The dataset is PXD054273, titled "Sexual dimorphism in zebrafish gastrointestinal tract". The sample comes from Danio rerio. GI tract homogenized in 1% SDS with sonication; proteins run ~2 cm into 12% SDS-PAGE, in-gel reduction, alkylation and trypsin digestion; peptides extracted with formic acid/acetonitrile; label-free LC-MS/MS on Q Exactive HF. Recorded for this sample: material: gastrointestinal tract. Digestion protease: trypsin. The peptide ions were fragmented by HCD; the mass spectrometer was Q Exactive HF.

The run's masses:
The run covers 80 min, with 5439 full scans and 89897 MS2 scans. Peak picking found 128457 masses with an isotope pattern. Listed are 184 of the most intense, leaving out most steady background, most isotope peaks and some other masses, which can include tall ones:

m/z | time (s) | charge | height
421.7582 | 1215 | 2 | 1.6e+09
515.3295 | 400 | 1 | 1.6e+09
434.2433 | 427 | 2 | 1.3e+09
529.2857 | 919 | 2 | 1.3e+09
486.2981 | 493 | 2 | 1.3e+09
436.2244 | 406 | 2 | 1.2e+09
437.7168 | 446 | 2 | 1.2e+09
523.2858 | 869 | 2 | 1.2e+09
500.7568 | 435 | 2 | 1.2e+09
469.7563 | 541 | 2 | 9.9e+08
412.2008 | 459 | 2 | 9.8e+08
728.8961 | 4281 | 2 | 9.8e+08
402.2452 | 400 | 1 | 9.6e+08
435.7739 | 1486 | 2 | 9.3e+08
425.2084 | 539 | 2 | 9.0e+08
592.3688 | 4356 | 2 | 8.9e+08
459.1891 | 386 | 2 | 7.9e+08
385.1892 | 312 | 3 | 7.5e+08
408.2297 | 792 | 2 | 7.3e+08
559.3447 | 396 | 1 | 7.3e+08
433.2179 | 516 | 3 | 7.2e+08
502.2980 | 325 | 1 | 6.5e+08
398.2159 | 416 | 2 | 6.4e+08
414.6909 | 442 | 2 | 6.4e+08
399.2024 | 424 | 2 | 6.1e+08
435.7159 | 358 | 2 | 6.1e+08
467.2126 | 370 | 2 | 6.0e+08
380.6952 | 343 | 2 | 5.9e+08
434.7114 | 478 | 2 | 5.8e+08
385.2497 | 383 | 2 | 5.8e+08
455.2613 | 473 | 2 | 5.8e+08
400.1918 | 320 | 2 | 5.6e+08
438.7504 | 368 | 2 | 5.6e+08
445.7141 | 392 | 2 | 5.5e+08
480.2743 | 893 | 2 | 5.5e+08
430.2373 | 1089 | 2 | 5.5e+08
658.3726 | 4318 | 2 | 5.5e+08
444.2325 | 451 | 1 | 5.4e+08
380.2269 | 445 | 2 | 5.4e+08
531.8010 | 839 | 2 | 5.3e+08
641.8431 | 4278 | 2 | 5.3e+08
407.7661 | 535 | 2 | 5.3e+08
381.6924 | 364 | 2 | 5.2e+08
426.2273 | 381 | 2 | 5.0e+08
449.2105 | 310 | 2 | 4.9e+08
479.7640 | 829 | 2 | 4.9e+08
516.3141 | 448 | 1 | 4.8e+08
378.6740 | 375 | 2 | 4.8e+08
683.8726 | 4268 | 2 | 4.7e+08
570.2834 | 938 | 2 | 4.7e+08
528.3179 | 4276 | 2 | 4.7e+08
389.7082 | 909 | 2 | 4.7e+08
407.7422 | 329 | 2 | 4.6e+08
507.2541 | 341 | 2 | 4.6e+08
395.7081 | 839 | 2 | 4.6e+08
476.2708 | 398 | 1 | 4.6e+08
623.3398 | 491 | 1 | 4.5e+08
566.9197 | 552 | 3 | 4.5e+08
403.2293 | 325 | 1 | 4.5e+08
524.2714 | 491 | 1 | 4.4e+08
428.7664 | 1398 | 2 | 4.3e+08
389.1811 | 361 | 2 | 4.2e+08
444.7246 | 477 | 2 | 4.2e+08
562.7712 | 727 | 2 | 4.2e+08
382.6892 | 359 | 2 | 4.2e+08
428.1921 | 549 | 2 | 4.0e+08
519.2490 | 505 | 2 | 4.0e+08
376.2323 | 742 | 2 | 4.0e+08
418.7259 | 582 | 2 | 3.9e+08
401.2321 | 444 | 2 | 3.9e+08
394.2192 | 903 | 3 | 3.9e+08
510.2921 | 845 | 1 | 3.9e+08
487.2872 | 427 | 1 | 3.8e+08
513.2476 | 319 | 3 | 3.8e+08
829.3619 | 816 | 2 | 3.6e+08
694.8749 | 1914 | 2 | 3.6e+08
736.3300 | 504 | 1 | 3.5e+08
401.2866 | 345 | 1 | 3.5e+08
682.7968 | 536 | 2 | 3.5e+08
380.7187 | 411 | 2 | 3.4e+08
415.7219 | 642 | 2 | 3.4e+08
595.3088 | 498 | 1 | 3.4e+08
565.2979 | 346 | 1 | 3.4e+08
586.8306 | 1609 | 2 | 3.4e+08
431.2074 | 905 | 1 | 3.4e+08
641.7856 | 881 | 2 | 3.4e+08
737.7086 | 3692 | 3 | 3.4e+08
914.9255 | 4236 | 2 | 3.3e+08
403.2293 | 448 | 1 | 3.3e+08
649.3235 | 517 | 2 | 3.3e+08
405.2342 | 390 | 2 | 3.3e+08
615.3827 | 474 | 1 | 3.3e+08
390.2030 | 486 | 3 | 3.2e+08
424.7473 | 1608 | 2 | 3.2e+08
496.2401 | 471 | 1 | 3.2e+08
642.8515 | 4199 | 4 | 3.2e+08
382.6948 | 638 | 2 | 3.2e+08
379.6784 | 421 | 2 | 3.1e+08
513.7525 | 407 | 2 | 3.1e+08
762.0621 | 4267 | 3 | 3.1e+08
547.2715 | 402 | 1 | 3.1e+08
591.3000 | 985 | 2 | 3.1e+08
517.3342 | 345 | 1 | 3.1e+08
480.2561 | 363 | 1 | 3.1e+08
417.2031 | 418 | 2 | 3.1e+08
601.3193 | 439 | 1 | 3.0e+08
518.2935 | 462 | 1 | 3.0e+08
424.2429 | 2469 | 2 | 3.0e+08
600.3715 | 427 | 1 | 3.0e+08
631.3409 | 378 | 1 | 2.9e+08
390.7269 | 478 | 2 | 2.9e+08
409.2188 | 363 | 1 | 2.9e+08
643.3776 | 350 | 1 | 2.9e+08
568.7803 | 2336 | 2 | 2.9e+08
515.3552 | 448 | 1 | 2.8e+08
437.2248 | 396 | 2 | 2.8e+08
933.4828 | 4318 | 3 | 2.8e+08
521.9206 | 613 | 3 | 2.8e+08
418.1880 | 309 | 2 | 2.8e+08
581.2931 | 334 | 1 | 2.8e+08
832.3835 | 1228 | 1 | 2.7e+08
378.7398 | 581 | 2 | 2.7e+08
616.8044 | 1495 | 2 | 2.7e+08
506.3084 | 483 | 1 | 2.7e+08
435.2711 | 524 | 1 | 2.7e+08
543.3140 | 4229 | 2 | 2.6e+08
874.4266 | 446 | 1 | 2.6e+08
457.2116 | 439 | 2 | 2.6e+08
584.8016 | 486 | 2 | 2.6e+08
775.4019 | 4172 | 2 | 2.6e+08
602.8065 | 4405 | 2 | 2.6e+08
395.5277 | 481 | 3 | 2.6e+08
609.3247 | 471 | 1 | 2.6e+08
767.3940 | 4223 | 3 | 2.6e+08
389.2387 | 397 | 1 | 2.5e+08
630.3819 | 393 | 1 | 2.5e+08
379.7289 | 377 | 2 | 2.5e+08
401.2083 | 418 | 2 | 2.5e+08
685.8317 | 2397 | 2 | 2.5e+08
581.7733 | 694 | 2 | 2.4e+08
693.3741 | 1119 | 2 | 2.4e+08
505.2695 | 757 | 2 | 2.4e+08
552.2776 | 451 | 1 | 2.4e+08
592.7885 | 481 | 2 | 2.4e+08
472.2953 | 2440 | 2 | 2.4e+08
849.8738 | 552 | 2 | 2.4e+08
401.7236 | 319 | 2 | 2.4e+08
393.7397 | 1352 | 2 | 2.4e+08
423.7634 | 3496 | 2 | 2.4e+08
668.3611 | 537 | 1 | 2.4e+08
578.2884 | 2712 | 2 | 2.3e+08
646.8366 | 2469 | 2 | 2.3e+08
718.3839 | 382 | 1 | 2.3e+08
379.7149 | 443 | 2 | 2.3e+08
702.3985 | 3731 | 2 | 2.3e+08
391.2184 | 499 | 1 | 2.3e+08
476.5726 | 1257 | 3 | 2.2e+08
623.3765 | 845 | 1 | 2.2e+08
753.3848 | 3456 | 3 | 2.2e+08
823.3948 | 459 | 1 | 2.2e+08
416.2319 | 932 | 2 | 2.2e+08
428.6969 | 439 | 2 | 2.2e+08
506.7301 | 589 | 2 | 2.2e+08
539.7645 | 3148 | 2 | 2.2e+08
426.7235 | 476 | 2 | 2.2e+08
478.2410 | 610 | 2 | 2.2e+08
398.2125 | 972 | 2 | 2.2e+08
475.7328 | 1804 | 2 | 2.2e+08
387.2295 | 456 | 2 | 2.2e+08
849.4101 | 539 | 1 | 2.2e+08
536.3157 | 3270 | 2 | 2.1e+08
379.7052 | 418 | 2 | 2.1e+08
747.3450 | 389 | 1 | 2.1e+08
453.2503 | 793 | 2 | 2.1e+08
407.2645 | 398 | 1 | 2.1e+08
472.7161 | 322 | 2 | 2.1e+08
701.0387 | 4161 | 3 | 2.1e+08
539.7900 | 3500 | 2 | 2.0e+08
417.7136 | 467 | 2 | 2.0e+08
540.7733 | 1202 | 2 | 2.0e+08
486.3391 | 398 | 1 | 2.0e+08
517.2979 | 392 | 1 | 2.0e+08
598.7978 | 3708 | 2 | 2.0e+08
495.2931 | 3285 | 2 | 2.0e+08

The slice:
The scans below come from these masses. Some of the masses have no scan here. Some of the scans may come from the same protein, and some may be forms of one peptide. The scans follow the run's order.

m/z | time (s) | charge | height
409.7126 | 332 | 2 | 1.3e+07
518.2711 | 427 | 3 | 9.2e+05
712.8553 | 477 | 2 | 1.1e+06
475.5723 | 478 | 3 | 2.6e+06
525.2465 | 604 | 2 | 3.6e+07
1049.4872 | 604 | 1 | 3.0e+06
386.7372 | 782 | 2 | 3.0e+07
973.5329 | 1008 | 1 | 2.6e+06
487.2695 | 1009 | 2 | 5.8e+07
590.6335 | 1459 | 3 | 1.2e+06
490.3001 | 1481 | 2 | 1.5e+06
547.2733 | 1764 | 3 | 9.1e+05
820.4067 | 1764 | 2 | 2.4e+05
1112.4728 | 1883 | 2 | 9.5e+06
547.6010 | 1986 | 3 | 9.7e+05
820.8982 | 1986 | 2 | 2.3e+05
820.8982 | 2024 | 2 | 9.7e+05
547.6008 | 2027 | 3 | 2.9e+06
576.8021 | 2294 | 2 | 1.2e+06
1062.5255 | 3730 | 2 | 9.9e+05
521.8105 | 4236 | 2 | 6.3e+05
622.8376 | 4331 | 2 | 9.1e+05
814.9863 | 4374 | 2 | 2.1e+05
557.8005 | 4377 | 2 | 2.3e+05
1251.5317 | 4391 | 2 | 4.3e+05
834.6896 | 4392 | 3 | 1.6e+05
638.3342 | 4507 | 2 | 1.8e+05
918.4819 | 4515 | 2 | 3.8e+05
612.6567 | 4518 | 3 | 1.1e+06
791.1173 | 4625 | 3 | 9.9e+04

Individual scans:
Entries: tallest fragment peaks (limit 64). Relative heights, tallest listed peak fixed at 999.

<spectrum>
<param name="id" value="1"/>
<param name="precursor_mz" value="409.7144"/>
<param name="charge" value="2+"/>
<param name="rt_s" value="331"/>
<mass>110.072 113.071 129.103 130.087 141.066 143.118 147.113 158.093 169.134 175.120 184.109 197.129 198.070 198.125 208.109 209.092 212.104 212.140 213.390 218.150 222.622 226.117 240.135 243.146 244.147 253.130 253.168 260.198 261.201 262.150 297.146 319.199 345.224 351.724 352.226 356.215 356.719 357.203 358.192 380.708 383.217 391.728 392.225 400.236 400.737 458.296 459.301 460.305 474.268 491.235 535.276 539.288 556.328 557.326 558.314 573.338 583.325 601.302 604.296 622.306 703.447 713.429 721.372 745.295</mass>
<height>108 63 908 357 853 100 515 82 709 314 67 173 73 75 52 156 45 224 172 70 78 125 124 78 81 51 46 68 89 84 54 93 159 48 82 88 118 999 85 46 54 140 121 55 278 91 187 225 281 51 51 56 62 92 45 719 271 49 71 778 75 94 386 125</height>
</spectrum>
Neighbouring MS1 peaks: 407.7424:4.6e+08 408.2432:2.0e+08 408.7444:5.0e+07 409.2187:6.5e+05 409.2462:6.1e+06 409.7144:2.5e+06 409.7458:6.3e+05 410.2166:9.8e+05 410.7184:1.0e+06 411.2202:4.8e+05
Peptide candidates: {"PVSSETAK": "very likely, 90%"}
Source protein: Cell adhesion molecule CEACAM6-like isoform X1 (si:dkey-11o1.3, A0AC58HJ93)
Annotation: 129.103 (y1-H2O) | 622.306 (y6) | 169.134 (a2) | 147.113 (y1) | 721.372 (y7) | 130.087 (y1-NH3) | 197.129 (b2) | 319.199 (y3) | 604.296 (y6-H2O) | 218.150 (y2) | 535.276 (y5)

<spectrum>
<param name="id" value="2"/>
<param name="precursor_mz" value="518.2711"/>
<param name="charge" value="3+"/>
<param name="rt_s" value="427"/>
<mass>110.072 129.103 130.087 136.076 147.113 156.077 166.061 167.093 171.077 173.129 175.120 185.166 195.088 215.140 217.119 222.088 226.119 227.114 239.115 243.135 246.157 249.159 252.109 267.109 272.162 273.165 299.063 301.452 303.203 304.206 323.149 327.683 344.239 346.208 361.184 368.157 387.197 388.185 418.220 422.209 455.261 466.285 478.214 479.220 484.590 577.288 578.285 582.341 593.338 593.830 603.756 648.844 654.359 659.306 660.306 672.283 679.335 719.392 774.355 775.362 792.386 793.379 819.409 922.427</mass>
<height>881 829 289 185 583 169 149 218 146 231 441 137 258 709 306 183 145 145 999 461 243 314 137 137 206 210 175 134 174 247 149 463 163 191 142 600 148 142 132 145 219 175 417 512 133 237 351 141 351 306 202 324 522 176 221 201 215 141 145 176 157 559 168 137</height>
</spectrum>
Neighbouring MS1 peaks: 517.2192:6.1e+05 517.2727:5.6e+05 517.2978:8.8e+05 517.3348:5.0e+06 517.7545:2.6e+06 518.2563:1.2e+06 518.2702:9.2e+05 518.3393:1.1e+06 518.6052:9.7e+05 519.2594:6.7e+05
Peptide candidates: {"THEPQLQHHVAQK": "near certain, 99%"}
Source protein: UDP-N-acetylhexosamine pyrophosphorylase (uap1, A0A0R4INK2)
Annotation: 239.115 (b2) | 110.072 (immonium H) | 129.103 (y1-H2O) | 368.157 (b3) | 147.113 (y1) | 593.338 (y10^2) | 648.844 (y11-H2O^2) | 130.087 (y1-NH3) | 346.208 (y3) | 719.392 (y6) | 582.341 (y5) | 484.590 (y12^3)

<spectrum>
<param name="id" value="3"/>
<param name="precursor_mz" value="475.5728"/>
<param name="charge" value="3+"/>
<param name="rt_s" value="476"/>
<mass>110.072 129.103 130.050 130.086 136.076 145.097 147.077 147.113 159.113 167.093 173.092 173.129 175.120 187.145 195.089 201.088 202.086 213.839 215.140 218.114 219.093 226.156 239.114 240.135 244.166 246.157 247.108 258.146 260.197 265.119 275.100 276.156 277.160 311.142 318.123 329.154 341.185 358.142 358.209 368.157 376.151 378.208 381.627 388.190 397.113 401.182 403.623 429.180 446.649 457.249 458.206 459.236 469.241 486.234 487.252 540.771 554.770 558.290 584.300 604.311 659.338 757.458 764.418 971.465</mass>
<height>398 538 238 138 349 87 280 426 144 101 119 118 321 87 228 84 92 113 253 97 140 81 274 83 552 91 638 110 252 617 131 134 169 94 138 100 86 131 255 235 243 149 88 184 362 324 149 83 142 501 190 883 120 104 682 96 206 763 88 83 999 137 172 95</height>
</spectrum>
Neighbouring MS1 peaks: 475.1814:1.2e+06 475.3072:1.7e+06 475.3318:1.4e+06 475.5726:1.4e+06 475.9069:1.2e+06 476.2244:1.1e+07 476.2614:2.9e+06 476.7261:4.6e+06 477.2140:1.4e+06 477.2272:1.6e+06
Compared with scan 2, this peptide measures about 128.09 Da lighter. Recurring here: scan 2's b2 and b3. Shifted by that mass: that scan's y3 to 218.114 (y2 here).
Peptide candidates: {"THEPQLQHHVAQ": "likely, 70%"}
Source protein: UDP-N-acetylhexosamine pyrophosphorylase (uap1, A0A0R4INK2), if the peptide is right
Annotation: 110.072 (immonium H) | 147.077 (y1) | 239.114 (b2) | 130.050 (y1-NH3) | 368.157 (b3) | 554.770 (b9^2) | 486.234 (b8^2) | 218.114 (y2) | 971.465 (b8) | 201.088 (y2-NH3)

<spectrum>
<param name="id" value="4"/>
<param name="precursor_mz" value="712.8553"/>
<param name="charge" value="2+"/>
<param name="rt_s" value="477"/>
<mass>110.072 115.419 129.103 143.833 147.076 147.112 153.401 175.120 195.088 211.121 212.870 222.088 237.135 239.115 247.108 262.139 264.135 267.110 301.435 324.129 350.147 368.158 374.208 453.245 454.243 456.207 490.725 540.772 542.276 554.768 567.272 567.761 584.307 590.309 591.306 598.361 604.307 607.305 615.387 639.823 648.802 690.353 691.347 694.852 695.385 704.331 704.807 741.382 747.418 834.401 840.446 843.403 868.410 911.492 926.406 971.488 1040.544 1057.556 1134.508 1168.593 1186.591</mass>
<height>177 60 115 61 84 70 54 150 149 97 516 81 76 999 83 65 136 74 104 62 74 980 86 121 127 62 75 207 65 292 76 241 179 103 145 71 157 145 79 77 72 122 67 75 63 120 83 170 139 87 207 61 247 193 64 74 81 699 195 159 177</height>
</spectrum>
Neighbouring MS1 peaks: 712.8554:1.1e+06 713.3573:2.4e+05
Against scan 2, this peptide measures about 128.10 Da lighter. Recurring here: that scan's b2 and b3. Moved by the same mass: that scan's y5 to 454.243 (y4 here), y6 to 591.306 (y5 here).
Peptide candidates: {"THEPQLQHHVAQ": "near certain, 99%"}
Source protein: UDP-N-acetylhexosamine pyrophosphorylase (uap1, A0A0R4INK2)
Annotation: 239.115 (b2) | 368.158 (b3) | 1057.556 (y9) | 554.768 (b9^2) | 110.072 (immonium H) | 1186.591 (y10) | 741.382 (internal-PQLQHH) | 1168.593 (y10-H2O) | 604.307 (b10^2) | 591.306 (y5) | 454.243 (y4) | 704.331 (prec-NH3^2) | 211.121 (a2) | 834.401 (b7) | 147.076 (y1) | 1040.544 (y9-NH3) | 639.823 (b11^2) | 237.135 (internal-HV) | 971.488 (b8) | 350.147 (b3-H2O) | 267.110 (internal-HE)

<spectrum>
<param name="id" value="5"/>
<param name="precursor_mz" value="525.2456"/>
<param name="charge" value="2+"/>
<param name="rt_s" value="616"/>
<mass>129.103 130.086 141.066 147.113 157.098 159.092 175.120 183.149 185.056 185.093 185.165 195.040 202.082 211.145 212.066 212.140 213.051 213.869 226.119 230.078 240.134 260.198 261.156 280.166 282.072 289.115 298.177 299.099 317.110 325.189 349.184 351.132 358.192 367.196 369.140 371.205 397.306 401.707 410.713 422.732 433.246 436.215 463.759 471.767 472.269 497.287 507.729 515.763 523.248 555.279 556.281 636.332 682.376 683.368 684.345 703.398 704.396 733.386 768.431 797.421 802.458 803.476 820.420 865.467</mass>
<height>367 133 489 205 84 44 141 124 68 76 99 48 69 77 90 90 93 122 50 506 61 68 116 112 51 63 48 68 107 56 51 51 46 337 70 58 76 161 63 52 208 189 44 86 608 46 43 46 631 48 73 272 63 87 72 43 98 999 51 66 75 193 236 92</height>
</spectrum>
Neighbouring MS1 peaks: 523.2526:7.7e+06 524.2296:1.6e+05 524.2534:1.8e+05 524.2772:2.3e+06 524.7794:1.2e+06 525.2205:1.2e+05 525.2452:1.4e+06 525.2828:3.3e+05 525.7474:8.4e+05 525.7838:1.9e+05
Peptide candidates: {"DNSPLSSSSR": "near certain, 99%"}
Source protein: Cell adhesion molecule CEACAM6-like isoform X1 (si:dkey-11o1.3, A0AC58HJ93)
Annotation: 733.386 (y7) | 523.248 (y5) | 230.078 (b2) | 367.196 (y7^2) | 636.332 (y6) | 820.420 (y8) | 436.215 (y4) | 401.707 (y8-H2O^2) | 175.120 (y1) | 183.149 (internal-PL-CO) | 280.166 (internal-SPL-H2O) | 317.110 (b3) | 213.051 (b2-NH3) | 212.066 (b2-H2O) | 157.098 (internal-SP-CO) | 211.145 (internal-PL) | 185.093 (internal-SP) | 202.082 (a2) | 299.099 (b3-H2O) | 289.115 (a3) | 410.713 (y8^2) | 349.184 (y3) | 298.177 (internal-SPL) | 358.192 (y7-H2O^2)

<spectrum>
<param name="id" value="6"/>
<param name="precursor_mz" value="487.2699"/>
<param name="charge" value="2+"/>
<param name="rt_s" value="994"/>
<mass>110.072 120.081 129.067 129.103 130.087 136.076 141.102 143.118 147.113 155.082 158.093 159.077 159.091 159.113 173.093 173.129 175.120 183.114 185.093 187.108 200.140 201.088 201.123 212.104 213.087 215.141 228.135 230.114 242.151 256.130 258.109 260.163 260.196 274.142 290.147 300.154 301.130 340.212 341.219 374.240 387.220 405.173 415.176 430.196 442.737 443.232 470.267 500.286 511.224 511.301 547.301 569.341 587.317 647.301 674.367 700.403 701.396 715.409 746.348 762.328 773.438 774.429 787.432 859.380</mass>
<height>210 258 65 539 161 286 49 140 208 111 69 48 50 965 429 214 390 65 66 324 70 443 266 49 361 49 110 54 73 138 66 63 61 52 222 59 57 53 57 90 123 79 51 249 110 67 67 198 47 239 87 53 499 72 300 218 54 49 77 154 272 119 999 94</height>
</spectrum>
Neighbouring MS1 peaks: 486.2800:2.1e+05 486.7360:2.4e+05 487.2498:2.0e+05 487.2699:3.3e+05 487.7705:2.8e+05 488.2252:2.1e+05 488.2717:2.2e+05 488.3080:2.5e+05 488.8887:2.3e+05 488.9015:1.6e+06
Peptide candidates: {"SVSISPVER": "near certain, 99%"}
Source protein: Cell adhesion molecule CEACAM6-like isoform X1 (si:dkey-11o1.3, A0AC58HJ93)
Annotation: 787.432 (y7) | 159.113 (a2) | 587.317 (y5) | 175.120 (y1) | 187.108 (b2) | 700.403 (y6) | 500.286 (y4) | 256.130 (b3-H2O) | 387.220 (b4) | 158.093 (y1-NH3) | 274.142 (b3)

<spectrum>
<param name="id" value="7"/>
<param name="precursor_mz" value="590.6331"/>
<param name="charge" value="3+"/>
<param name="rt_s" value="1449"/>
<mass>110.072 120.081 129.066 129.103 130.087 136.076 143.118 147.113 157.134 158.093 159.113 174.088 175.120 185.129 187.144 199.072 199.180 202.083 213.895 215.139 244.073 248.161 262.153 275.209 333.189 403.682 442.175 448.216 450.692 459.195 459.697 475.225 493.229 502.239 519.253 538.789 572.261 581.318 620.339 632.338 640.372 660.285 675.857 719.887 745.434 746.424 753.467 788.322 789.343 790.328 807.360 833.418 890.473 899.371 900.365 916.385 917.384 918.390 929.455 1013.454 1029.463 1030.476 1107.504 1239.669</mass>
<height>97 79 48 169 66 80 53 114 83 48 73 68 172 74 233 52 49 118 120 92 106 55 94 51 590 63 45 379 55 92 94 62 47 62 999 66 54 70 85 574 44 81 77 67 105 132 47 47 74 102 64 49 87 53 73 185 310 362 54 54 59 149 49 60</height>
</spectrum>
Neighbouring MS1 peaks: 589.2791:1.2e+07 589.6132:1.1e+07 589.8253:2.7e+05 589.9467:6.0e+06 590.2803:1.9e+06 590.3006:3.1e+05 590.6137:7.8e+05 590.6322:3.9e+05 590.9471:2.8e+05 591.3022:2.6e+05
Peptide candidates: {"NSEAQN(+0.98)GSGGILDHIKK at M+1": "likely, 65%"}
Source protein: Uncharacterized protein LOC100149772 (si:dkey-58f10.13, A0A8M1QVE1), if the peptide is right
Annotation: 129.103 (y1-H2O) | 202.083 (b2) | 147.113 (y1) | 110.072 (immonium H) | 620.339 (y12^2) | 675.857 (y13-NH3^2) | 174.088 (a2) | 719.887 (y14^2) | 130.087 (y1-NH3) | 1239.669 (y12) | 275.209 (y2) | 753.467 (y6) | 640.372 (y5)

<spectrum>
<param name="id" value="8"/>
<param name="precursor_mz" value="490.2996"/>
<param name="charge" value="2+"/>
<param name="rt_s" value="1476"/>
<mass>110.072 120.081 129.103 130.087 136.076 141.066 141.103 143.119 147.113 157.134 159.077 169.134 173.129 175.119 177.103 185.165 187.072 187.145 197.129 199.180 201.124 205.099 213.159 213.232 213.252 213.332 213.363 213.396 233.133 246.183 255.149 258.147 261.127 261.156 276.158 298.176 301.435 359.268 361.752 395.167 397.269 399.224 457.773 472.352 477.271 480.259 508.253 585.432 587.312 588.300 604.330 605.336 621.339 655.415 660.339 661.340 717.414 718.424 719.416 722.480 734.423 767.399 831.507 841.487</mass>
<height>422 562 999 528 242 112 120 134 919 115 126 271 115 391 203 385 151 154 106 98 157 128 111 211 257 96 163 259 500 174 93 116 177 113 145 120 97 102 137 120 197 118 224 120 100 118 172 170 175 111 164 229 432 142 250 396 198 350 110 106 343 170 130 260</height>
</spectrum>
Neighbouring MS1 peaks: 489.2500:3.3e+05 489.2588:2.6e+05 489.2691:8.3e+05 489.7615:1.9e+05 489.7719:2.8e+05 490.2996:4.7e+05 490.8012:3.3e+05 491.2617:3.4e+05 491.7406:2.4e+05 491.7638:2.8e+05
Peptide candidates: {"ADAHLLLVK": "near certain, 99%"}
Source protein: Cell adhesion molecule CEACAM6-like isoform X1 (si:dkey-11o1.3, A0AC58HJ93)
Annotation: 129.103 (y1-H2O) | 147.113 (y1) | 130.087 (y1-NH3) | 621.339 (b6) | 110.072 (immonium H) | 734.423 (b7) | 397.269 (y7^2) | 246.183 (y2) | 508.253 (b5) | 585.432 (y5) | 187.072 (b2) | 361.752 (y6^2) | 159.077 (a2) | 395.167 (b4) | 472.352 (y4) | 480.259 (a5) | 359.268 (y3)

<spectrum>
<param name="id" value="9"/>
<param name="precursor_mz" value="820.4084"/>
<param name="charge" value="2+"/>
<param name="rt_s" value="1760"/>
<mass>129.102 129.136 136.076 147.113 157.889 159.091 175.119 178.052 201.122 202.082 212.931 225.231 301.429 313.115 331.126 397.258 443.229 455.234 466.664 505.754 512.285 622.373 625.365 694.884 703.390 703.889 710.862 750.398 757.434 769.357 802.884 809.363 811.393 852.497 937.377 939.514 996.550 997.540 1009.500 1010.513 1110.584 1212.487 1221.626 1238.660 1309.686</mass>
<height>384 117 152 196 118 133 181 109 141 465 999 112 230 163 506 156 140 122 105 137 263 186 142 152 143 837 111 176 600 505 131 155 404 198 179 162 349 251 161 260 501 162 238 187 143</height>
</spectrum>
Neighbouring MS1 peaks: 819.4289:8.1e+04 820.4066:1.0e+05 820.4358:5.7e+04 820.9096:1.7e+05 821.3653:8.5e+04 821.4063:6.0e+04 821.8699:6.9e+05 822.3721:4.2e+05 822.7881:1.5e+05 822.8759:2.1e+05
Peptide candidates: {"NSEAQNGSGGILDHIK": "near certain, 99%"}
Source protein: Uncharacterized protein LOC100149772 (si:dkey-58f10.13, A0A8M1QVE1)
Annotation: 331.126 (b3) | 1110.584 (y11) | 202.082 (b2) | 811.393 (prec-H2O^2) | 129.102 (y1-H2O) | 996.550 (y10) | 512.285 (y4) | 1221.626 (y12-NH3) | 852.497 (y8) | 147.113 (y1) | 1238.660 (y12) | 313.115 (b3-H2O) | 397.258 (y3) | 1309.686 (y13) | 625.365 (y5) | 710.862 (y14-H2O^2)

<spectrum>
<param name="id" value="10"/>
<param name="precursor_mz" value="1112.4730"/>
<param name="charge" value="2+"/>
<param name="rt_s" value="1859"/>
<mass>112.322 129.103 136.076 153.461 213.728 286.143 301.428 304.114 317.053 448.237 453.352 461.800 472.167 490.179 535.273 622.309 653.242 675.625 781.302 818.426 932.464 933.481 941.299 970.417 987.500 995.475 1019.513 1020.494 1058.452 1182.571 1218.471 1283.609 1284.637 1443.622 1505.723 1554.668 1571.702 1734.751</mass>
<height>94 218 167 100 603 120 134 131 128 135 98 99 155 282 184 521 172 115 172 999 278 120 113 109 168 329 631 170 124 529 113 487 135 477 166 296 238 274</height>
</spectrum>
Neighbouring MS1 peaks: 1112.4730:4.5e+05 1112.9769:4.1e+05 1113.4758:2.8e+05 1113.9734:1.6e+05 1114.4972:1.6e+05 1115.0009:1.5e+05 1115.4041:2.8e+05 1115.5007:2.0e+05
Peptide candidates: {"SDTGEYQC(+57.02)TYSNPVSSETAK": "near certain, 99%"}
Source protein: Cell adhesion molecule CEACAM6-like isoform X1 (si:dkey-11o1.3, A0AC58HJ93)
Annotation: 818.426 (y8) | 1019.513 (y10) | 1182.571 (y11) | 622.309 (y6) | 1283.609 (y12) | 1443.622 (y13) | 1554.668 (y14-NH3) | 490.179 (b5) | 932.464 (y9) | 1734.751 (y15) | 1571.702 (y14) | 129.103 (y1-H2O) | 535.273 (y5) | 653.242 (b6) | 781.302 (b7) | 136.076 (immonium Y) | 472.167 (b5-H2O) | 448.237 (y4) | 304.114 (b3)

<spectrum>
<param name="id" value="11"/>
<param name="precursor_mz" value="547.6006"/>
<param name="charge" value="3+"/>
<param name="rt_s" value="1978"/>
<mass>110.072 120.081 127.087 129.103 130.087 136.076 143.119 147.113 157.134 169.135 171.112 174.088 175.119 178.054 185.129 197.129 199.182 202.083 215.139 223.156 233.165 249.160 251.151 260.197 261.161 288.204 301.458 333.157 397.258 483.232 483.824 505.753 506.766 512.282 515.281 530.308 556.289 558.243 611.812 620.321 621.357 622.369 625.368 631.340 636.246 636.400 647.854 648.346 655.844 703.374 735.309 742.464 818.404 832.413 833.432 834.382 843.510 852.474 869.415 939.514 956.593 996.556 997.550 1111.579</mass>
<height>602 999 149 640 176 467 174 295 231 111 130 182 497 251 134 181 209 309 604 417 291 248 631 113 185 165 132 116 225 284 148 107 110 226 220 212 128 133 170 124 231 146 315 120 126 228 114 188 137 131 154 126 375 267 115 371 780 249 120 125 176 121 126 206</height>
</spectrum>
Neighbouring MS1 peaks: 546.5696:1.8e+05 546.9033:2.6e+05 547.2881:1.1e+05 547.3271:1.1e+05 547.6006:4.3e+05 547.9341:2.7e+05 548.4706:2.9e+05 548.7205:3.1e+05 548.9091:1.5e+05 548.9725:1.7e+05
Against scan 9, the neutral mass is about 0.98 Da heavier. Recurring here: scan 9's b2, y1, y3, y4, y5 and y10. Shifted by that mass: scan 9's y11 to 1111.579.
Peptide candidates: {"NSEAQN(+0.98)GSGGILDHIK": "near certain, 98%"}
Source protein: Uncharacterized protein LOC100149772 (si:dkey-58f10.13, A0A8M1QVE1)
Annotation: 129.103 (y1-H2O) | 110.072 (immonium H) | 625.368 (y5) | 202.083 (b2) | 147.113 (y1) | 512.282 (y4) | 397.258 (y3) | 1111.579 (y11) | 174.088 (a2) | 130.087 (y1-NH3) | 611.812 (y12-NH3^2) | 655.844 (y13^2) | 556.289 (y11^2) | 939.514 (y9) | 620.321 (y12^2) | 996.556 (y10) | 260.197 (y2)

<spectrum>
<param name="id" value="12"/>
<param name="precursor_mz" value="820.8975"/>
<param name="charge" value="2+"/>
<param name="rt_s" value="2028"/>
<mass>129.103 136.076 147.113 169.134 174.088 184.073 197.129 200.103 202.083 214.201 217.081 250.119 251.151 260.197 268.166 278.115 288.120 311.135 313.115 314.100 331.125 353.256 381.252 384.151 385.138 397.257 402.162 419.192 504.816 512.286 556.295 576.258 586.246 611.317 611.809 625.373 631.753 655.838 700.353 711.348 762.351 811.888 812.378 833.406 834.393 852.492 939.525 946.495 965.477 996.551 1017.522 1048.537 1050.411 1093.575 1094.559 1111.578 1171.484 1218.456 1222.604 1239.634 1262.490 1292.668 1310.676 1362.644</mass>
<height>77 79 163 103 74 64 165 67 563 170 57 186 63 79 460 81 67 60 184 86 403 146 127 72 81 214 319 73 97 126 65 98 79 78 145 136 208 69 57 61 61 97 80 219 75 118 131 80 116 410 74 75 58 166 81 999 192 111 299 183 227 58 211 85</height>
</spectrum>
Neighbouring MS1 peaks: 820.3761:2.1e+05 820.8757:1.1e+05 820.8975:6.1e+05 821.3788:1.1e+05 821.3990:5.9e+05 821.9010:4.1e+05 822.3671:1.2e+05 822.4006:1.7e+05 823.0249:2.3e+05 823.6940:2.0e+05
The same neutral mass as scan 11, at another charge. Shared peaks include that scan's y3, y4, y5, y9, y10, y11, y11^2 and y13^2.
Peptide candidates: {"NSEAQN(+0.98)GSGGILDHIK": "near certain, 99%"}
Source protein: Uncharacterized protein LOC100149772 (si:dkey-58f10.13, A0A8M1QVE1)
Annotation: 1111.578 (y11) | 202.083 (b2) | 996.551 (y10) | 331.125 (b3) | 402.162 (b4) | 1222.604 (y12-NH3) | 397.257 (y3) | 1310.676 (y13) | 313.115 (b3-H2O) | 1239.634 (y12) | 1093.575 (y11-H2O) | 147.113 (y1) | 611.809 (y12-NH3^2) | 625.373 (y5) | 939.525 (y9) | 512.286 (y4) | 852.492 (y8) | 811.888 (prec-H2O^2) | 314.100 (b3-NH3) | 385.138 (b4-NH3) | 1094.559 (y11-NH3) | 812.378 (prec-NH3^2) | 260.197 (y2) | 611.317 (y12-H2O^2) | 129.103 (y1-H2O) | 174.088 (a2) | 384.151 (b4-H2O) | 655.838 (y13^2) | 288.120 (internal-SEA) | 200.103 (internal-AQ) | 556.295 (y11^2) | 184.073 (b2-H2O) | 251.151 (internal-HI) | 711.348 (y14-H2O^2) | 1292.668 (y13-H2O) | 217.081 (internal-SE)

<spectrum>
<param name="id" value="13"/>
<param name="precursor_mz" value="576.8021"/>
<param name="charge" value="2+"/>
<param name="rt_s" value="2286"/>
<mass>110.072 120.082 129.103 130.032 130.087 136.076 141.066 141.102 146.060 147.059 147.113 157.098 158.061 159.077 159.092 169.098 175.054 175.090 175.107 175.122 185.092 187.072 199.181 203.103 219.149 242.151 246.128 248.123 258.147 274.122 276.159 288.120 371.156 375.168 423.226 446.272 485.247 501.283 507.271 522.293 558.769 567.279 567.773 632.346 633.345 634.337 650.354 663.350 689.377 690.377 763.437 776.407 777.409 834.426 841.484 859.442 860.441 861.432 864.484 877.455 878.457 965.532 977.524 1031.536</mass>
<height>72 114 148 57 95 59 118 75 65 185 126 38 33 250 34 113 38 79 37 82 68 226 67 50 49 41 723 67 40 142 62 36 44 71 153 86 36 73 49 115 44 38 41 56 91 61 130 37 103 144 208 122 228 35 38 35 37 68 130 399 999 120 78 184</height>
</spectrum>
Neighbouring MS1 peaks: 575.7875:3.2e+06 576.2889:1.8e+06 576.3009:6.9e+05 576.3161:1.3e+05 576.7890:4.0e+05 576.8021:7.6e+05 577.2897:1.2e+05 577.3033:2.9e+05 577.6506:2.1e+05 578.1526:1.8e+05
Peptide candidates: {"GETTLQVFEK at M+1": "near certain, 99%"}
Source protein: a variant or close relative of Cell adhesion molecule CEACAM6-like isoform X1 (si:dkey-11o1.3, A0AC58HJ93)
Annotation: 159.077 (a2) | 187.072 (b2) | 763.437 (y6) | 423.226 (y3) | 129.103 (y1-H2O) | 650.354 (y5) | 864.484 (y7) | 147.113 (y1) | 965.532 (y8) | 522.293 (y4) | 120.082 (immonium F) | 130.087 (y1-NH3) | 633.345 (y5-H2O+i) | 276.159 (y2) | 632.346 (y5-H2O) | 371.156 (b4-H2O) | 258.147 (y2-H2O) | 288.120 (b3)

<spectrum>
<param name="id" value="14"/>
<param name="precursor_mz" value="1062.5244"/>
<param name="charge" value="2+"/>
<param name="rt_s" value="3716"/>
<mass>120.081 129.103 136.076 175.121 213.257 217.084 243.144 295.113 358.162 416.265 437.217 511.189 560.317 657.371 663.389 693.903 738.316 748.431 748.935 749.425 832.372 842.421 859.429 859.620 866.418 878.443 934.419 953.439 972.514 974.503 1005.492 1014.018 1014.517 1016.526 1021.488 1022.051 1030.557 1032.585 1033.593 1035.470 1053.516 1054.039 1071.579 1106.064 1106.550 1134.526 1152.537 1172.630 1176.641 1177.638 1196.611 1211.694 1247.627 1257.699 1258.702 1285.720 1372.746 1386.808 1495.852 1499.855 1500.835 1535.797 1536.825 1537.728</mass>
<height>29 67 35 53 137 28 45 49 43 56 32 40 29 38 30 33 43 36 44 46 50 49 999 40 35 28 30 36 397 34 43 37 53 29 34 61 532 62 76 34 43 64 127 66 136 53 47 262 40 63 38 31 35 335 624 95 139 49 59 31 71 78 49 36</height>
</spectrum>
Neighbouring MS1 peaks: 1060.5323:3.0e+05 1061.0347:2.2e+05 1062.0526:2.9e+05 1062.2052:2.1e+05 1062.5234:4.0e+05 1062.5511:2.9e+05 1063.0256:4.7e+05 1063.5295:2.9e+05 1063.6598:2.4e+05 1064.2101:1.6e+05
Peptide candidates: {"LEDSGSYSLTLLT(-18.01)SSGDQLR": "long shot, 15%", "LEDSGSYSLTLLTSSGD(-18.01)QLR": "long shot, 10%", "LEDSGSYSLTLLTSS(-18.01)GDQLR": "long shot, 5%", "LEDSGSYSLTLLTS(-18.01)SGDQLR": "long shot, 5%"}
The peaks do not settle the modification site.
Source protein: a variant or close relative of Cell adhesion molecule CEACAM6-like isoform X1 (si:dkey-11o1.3, A0AC58HJ93), if the peptide is right
Annotation (top candidate): 1172.630 (y11) | 1372.746 (y13) | 1071.579 (y10) | 1285.720 (y12) | 1535.797 (y14) | 416.265 (y3) | 175.121 (y1) | 1053.516 (prec-H2O^2) | 358.162 (b3) | 136.076 (immonium Y) | 1035.470 (b10-H2O) | 934.419 (b9-H2O)

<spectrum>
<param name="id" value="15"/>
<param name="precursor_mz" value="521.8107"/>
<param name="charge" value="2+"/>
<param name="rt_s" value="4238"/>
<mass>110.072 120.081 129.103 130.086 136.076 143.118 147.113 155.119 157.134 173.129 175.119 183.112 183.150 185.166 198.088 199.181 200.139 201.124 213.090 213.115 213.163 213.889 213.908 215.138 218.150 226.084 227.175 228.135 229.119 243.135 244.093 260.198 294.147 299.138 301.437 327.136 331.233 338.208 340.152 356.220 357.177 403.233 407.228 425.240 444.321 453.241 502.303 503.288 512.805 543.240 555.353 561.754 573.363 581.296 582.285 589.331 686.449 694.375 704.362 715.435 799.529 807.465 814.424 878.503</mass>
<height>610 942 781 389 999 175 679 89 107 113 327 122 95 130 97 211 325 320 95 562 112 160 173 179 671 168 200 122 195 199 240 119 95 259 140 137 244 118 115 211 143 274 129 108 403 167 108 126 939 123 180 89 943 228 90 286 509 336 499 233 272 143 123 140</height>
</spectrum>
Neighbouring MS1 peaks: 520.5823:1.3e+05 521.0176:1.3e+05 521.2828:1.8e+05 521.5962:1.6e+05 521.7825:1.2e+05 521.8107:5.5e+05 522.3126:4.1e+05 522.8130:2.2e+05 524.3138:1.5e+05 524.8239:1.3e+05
Peptide candidates: {"QDLIELLAK": "near certain, 99%"}
Source protein: Protein furry homolog-like isoform X1 (fryl, A0AC58I3F5)
Annotation: 573.363 (y5) | 512.805 (prec-H2O^2) | 129.103 (y1-H2O) | 147.113 (y1) | 218.150 (y2) | 686.449 (y6) | 444.321 (y4) | 130.086 (y1-NH3) | 694.375 (b6-H2O) | 200.139 (y2-H2O) | 201.124 (y2-NH3) | 799.529 (y7) | 331.233 (y3) | 244.093 (b2) | 581.296 (b5-H2O) | 356.220 (internal-LIE) | 199.181 (internal-LI-CO) | 227.175 (internal-LI) | 243.135 (internal-IE) | 229.119 (internal-DL) | 555.353 (y5-H2O) | 215.138 (internal-IE-CO) | 226.084 (b2-H2O) | 453.241 (b4-NH3) | 357.177 (b3) | 807.465 (b7-H2O) | 878.503 (b8-H2O) | 338.208 (internal-LIE-H2O) | 340.152 (b3-NH3)

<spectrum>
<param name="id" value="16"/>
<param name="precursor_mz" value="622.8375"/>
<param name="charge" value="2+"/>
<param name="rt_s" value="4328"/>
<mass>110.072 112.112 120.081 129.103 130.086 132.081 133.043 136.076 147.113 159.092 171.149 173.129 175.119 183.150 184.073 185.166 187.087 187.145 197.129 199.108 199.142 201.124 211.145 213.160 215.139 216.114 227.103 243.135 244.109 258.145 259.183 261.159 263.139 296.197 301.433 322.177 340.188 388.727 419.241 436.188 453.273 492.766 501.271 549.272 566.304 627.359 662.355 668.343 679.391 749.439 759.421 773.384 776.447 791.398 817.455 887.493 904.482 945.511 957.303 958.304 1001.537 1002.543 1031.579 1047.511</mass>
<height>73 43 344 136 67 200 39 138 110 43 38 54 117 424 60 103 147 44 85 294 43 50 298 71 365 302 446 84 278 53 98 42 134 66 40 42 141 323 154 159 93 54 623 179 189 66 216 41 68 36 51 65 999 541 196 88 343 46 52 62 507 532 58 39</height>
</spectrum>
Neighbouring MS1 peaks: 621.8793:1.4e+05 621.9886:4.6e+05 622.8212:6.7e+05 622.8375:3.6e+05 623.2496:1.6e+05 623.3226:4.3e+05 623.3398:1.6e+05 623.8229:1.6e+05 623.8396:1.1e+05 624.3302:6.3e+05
Peptide candidates: {"ELPEPLFPFR": "near certain, 99%"}
Source protein: a variant or close relative of Rho GTPase-activating protein 12a isoform X1 (arhgap12a, A0A8M9QA49)
Annotation: 776.447 (y6) | 1002.543 (y8) | 215.139 (a2) | 120.081 (immonium F) | 388.727 (y6^2) | 566.304 (y4) | 419.241 (y3) | 340.188 (b3) | 175.119 (y1) | 243.135 (b2) | 679.391 (y5) | 492.766 (y8-H2O^2) | 759.421 (y6-NH3) | 322.177 (b3-H2O)
Apparently also in the isolation window: GWPLELLC(+57.02)EK (2+, m/z 622.82): 147.113 (y1) | 244.109 (b2) | 436.188 (y3) | 549.272 (y4) | 662.355 (y5) | 791.398 (y6) | 904.482 (y7) | 1001.537 (y8)

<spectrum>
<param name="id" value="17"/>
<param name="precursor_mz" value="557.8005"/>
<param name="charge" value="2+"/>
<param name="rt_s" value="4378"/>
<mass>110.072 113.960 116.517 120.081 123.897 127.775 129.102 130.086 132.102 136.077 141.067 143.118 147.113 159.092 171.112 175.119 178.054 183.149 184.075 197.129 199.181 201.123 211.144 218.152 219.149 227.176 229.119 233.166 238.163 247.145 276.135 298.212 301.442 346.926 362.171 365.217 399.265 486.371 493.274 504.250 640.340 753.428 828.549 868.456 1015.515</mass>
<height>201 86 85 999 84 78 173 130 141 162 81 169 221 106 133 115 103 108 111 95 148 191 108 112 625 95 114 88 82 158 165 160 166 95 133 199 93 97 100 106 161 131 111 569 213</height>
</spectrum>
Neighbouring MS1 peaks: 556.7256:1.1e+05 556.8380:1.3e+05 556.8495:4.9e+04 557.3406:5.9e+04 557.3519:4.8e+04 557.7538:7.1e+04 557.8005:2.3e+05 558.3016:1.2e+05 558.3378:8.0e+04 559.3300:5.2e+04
Peptide candidates: {"VFDIFQFAK": "near certain, 99%"}
Source protein: UDP-N-acetylhexosamine pyrophosphorylase (uap1, A0A0R4INK2)
Annotation: 120.081 (immonium F) | 219.149 (a2) | 868.456 (y7) | 147.113 (y1) | 1015.515 (y8) | 365.217 (y3) | 201.123 (y2-NH3) | 129.102 (y1-H2O) | 276.135 (internal-FQ) | 640.340 (y5) | 247.145 (b2) | 362.171 (b3) | 753.428 (y6) | 130.086 (y1-NH3) | 229.119 (internal-DI) | 218.152 (y2) | 493.274 (y4)

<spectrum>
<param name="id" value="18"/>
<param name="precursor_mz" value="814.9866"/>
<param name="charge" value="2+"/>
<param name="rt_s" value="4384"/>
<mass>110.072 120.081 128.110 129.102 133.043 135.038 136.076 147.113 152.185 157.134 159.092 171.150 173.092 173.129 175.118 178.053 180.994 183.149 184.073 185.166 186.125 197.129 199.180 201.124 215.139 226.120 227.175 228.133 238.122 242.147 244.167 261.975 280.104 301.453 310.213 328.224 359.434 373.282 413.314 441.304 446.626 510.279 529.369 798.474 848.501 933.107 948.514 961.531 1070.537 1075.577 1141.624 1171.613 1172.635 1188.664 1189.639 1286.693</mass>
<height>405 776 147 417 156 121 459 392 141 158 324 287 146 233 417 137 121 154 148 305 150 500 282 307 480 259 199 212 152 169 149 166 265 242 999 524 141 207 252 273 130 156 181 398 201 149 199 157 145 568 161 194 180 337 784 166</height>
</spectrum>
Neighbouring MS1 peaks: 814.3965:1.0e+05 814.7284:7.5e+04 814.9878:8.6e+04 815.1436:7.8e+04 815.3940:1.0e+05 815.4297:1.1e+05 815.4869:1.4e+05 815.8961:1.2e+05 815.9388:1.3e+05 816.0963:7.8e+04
Peptide candidates: {"LTLIINYGPDGVLIK": "near certain, 99%"}
Source protein: Cell adhesion molecule CEACAM6-like isoform X1 (si:dkey-11o1.3, A0AC58HJ93)
Annotation: 310.213 (b3-H2O) | 1075.577 (y10) | 328.224 (b3) | 197.129 (b2-H2O) | 215.139 (b2) | 136.076 (immonium Y) | 129.102 (y1-H2O) | 798.474 (y8) | 147.113 (y1) | 1188.664 (y11) | 441.304 (b4) | 413.314 (a4) | 373.282 (y3) | 529.369 (y5) | 961.531 (y9)

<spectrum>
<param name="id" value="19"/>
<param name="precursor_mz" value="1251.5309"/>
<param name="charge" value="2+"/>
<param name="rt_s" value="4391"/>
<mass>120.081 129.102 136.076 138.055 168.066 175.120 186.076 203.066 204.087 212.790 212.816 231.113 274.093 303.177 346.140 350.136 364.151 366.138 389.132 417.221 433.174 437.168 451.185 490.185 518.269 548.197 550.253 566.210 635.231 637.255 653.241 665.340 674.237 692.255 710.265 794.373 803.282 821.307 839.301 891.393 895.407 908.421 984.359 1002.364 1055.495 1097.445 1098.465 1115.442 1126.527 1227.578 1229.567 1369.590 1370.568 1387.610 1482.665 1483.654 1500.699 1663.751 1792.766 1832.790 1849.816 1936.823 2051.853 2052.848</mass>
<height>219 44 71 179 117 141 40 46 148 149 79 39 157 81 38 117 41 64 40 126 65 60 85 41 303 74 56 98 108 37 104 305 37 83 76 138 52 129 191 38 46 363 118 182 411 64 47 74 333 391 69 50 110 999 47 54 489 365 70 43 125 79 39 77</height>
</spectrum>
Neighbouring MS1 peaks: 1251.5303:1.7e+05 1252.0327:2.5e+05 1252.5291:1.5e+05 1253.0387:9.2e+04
Peptide candidates: {"SDFTDSGEYIC(+57.02)TAFNEFTNQR": "near certain, 99%"}
Source protein: Cell adhesion molecule CEACAM6-like isoform X1 (si:dkey-11o1.3, A0AC58HJ93)
Annotation: 1387.610 (y11) | 1500.699 (y12) | 1055.495 (y8) | 1227.578 (y10) | 1663.751 (y13) | 908.421 (y7) | 1126.527 (y9) | 665.340 (y5) | 518.269 (y4) | 120.081 (immonium F) | 839.301 (b8) | 1002.364 (b9) | 175.120 (y1) | 794.373 (y6) | 821.307 (b8-H2O) | 417.221 (y3) | 1849.816 (y15) | 984.359 (b9-H2O) | 350.136 (b3) | 1370.568 (y11-NH3) | 635.231 (b6-H2O) | 653.241 (b6) | 566.210 (b5) | 451.185 (b4) | 692.255 (b7-H2O) | 303.177 (y2) | 1936.823 (y16) | 2052.848 (y17+i) | 710.265 (b7) | 548.197 (b5-H2O) | 1115.442 (b10) | 136.076 (immonium Y) | 1792.766 (y14) | 433.174 (b4-H2O) | 1097.445 (b10-H2O) | 437.168 (internal-SGEY) | 1483.654 (y12-NH3) | 1369.590 (y11-H2O) | 1482.665 (y12-H2O) | 203.066 (b2) | 1832.790 (y15-NH3) | 364.151 (internal-DFT) | 389.132 (internal-DSGE) | 2051.853 (y17) | 346.140 (internal-DFT-H2O) | 891.393 (y7-NH3)

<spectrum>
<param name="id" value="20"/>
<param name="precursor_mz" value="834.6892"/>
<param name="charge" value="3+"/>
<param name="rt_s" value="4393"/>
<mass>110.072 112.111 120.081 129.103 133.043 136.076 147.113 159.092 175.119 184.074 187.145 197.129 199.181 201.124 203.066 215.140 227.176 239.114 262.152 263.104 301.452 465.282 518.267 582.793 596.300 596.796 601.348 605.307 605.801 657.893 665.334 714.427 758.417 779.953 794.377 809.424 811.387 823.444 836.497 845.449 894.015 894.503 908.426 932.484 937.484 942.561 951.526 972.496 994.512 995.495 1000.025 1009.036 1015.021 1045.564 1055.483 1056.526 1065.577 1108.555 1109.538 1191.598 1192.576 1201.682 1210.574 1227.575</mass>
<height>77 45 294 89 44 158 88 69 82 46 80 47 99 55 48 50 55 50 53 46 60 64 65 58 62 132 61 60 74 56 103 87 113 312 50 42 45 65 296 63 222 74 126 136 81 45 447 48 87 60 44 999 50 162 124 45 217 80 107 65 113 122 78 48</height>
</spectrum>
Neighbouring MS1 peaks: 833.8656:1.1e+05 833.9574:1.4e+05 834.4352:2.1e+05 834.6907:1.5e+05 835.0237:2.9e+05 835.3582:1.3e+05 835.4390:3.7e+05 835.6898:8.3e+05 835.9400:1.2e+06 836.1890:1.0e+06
The same neutral mass as scan 19, in a different charge state and at about the same time. Shared peaks include that scan's b2, y1, y4, y5, y6, y7, y8 and y10.
Peptide candidates: {"SDFTDSGEYIC(+57.02)TAFNEFTNQR": "very likely, 90%"}
Source protein: Cell adhesion molecule CEACAM6-like isoform X1 (si:dkey-11o1.3, A0AC58HJ93)
Annotation: 120.081 (immonium F) | 136.076 (immonium Y) | 908.426 (y7) | 1055.483 (y8) | 665.334 (y5) | 175.119 (y1) | 518.267 (y4) | 794.377 (y6) | 203.066 (b2) | 1227.575 (y10) | 133.043 (immonium C(cam))

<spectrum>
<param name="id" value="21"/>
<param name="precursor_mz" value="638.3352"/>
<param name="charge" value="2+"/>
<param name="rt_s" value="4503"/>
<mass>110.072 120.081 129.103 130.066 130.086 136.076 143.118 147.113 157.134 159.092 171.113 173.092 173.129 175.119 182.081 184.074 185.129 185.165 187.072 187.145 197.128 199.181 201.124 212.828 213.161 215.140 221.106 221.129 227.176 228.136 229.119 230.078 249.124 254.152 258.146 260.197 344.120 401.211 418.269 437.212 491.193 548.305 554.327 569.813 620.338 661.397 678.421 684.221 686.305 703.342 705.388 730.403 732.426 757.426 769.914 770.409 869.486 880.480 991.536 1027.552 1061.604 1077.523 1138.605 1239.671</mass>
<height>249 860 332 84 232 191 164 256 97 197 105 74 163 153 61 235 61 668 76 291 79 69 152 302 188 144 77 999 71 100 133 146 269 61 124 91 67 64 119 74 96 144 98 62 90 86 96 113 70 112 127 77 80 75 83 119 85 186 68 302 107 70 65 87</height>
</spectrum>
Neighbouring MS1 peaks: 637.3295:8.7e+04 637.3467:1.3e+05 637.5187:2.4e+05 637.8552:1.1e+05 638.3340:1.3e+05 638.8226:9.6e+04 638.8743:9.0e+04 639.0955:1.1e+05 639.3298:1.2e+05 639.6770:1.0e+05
Peptide candidates: {"TFFSDFISAIK": "near certain, 99%"}
Source protein: Rho GTPase-activating protein 12a isoform X1 (arhgap12a, A0A8M9QA49)
Annotation: 221.129 (a2) | 120.081 (immonium F) | 129.103 (y1-H2O) | 1027.552 (y9) | 249.124 (b2) | 147.113 (y1) | 130.086 (y1-NH3) | 880.480 (y8) | 418.269 (y4) | 678.421 (y6) | 260.197 (y2) | 661.397 (y6-NH3)

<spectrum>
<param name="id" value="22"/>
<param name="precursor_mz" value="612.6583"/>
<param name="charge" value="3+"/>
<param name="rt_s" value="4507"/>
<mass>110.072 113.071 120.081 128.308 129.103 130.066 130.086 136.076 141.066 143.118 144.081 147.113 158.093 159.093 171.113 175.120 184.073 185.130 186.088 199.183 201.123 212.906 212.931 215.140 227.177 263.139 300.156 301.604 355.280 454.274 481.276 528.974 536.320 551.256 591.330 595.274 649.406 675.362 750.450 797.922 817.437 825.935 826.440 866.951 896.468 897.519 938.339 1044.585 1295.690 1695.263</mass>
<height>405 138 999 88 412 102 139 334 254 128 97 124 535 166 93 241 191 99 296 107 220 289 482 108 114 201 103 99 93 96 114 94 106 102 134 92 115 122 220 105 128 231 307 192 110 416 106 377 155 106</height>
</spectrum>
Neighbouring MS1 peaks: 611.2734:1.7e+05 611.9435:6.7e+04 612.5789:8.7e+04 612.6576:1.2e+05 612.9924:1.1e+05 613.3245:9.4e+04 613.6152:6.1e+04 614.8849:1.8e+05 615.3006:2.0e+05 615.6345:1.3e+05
Peptide candidates: {"NAGNIANHFFTLTFLR": "near certain, 99%"}
Source protein: UDP-N-acetylhexosamine pyrophosphorylase (uap1, A0A0R4INK2)
Annotation: 120.081 (immonium F) | 158.093 (a2) | 897.519 (y7) | 110.072 (immonium H) | 1044.585 (y8) | 826.440 (y14^2+i) | 186.088 (b2) | 175.120 (y1) | 825.935 (y14^2) | 750.450 (y6) | 1295.690 (y10) | 591.330 (y9^2) | 817.437 (y14-NH3^2) | 675.362 (y11-NH3^2) | 649.406 (y5) | 215.140 (internal-TL) | 536.320 (y4) | 185.130 (internal-IA)

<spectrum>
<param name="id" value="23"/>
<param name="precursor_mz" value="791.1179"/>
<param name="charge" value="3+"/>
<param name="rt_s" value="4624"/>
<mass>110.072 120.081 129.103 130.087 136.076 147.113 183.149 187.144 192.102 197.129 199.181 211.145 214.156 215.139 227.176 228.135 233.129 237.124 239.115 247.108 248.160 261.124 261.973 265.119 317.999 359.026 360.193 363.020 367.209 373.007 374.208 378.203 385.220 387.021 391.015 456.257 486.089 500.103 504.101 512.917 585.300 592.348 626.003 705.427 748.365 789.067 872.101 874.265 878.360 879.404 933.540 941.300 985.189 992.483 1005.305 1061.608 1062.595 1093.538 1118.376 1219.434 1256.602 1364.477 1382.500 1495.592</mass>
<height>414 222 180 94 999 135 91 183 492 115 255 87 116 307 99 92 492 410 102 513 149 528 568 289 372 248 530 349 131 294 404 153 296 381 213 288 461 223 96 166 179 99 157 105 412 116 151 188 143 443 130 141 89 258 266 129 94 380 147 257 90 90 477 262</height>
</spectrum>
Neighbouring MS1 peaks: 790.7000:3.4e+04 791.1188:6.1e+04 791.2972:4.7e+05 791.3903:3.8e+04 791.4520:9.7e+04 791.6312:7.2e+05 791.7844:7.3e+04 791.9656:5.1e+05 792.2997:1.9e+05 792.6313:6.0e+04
Peptide candidates: {"QIPLHPVPDTLVQEVLNLAFK": "very likely, 90%"}
Source protein: Protein furry homolog-like isoform X1 (fryl, A0AC58I3F5)
Annotation: 110.072 (immonium H) | 120.081 (immonium F) | 129.103 (y1-H2O) | 147.113 (y1) | 933.540 (y8) | 1061.608 (y9) | 214.156 (a2) | 705.427 (y6) | 592.348 (y5) | 130.087 (y1-NH3)

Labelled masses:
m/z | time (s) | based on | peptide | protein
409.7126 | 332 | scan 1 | PVSSETAK | si:dkey-11o1.3
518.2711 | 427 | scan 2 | THEPQLQHHVAQK | uap1
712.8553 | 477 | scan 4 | THEPQLQHHVAQ | uap1
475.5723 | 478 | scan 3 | THEPQLQHHVAQ (uncertain) | uap1, if the peptide is right
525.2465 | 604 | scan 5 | DNSPLSSSSR | si:dkey-11o1.3
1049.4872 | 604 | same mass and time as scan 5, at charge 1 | DNSPLSSSSR | si:dkey-11o1.3
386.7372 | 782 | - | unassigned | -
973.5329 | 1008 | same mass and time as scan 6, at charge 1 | SVSISPVER | si:dkey-11o1.3
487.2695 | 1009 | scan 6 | SVSISPVER | si:dkey-11o1.3
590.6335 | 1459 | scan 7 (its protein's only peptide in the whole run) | NSEAQN(+0.98)GSGGILDHIKK at M+1 (uncertain) | si:dkey-58f10.13, if the peptide is right (rests on one peptide)
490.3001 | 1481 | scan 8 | ADAHLLLVK | si:dkey-11o1.3
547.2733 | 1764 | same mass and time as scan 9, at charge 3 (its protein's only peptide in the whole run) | NSEAQNGSGGILDHIK | si:dkey-58f10.13 (rests on one peptide)
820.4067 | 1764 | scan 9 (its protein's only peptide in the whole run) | NSEAQNGSGGILDHIK | si:dkey-58f10.13 (rests on one peptide)
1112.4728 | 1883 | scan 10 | SDTGEYQC(+57.02)TYSNPVSSETAK | si:dkey-11o1.3
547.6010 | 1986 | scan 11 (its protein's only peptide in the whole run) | NSEAQN(+0.98)GSGGILDHIK | si:dkey-58f10.13 (rests on one peptide)
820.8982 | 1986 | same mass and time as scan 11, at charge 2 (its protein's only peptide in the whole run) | NSEAQN(+0.98)GSGGILDHIK | si:dkey-58f10.13 (rests on one peptide)
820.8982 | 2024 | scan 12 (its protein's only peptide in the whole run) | NSEAQN(+0.98)GSGGILDHIK | si:dkey-58f10.13 (rests on one peptide)
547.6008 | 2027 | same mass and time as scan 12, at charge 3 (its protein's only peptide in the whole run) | NSEAQN(+0.98)GSGGILDHIK | si:dkey-58f10.13 (rests on one peptide)
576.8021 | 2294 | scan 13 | GETTLQVFEK at M+1 | a variant or close relative of si:dkey-11o1.3
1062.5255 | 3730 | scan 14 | LEDSGSYSLTLLT(-18.01)SSGDQLR (only a guess) | a variant or close relative of si:dkey-11o1.3, if the peptide is right
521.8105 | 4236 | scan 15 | QDLIELLAK | fryl
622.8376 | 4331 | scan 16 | ELPEPLFPFR | a variant or close relative of arhgap12a
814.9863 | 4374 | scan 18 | LTLIINYGPDGVLIK | si:dkey-11o1.3
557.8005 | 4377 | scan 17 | VFDIFQFAK | uap1
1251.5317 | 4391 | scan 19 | SDFTDSGEYIC(+57.02)TAFNEFTNQR | si:dkey-11o1.3
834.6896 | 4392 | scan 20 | SDFTDSGEYIC(+57.02)TAFNEFTNQR | si:dkey-11o1.3
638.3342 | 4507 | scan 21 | TFFSDFISAIK | arhgap12a
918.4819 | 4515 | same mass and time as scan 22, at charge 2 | NAGNIANHFFTLTFLR | uap1
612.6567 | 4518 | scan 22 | NAGNIANHFFTLTFLR | uap1
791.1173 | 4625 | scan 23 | QIPLHPVPDTLVQEVLNLAFK | fryl

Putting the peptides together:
- Scans 1, 5, 6, 8, 10, 13, 18, 19 and 20: 8 peptides of Cell adhesion molecule CEACAM6-like isoform X1 (si:dkey-11o1.3, A0AC58HJ93) or of its close relatives. Scan 14 may belong here too.
- Scans 2, 4, 17 and 22: 4 peptides of UDP-N-acetylhexosamine pyrophosphorylase (uap1, A0A0R4INK2). These scans cover residues 323-338, 343-355 and 381-389 of its 518 residues. Scan 3 may belong here too.
- Scans 15 and 23: 2 peptides of Protein furry homolog-like isoform X1 (fryl, A0AC58I3F5). These scans cover residues 237-257 and 690-698 of its 3216 residues.
- Scans 16 and 21: 2 peptides of Rho GTPase-activating protein 12a isoform X1 (arhgap12a, A0A8M9QA49) or of its close relatives.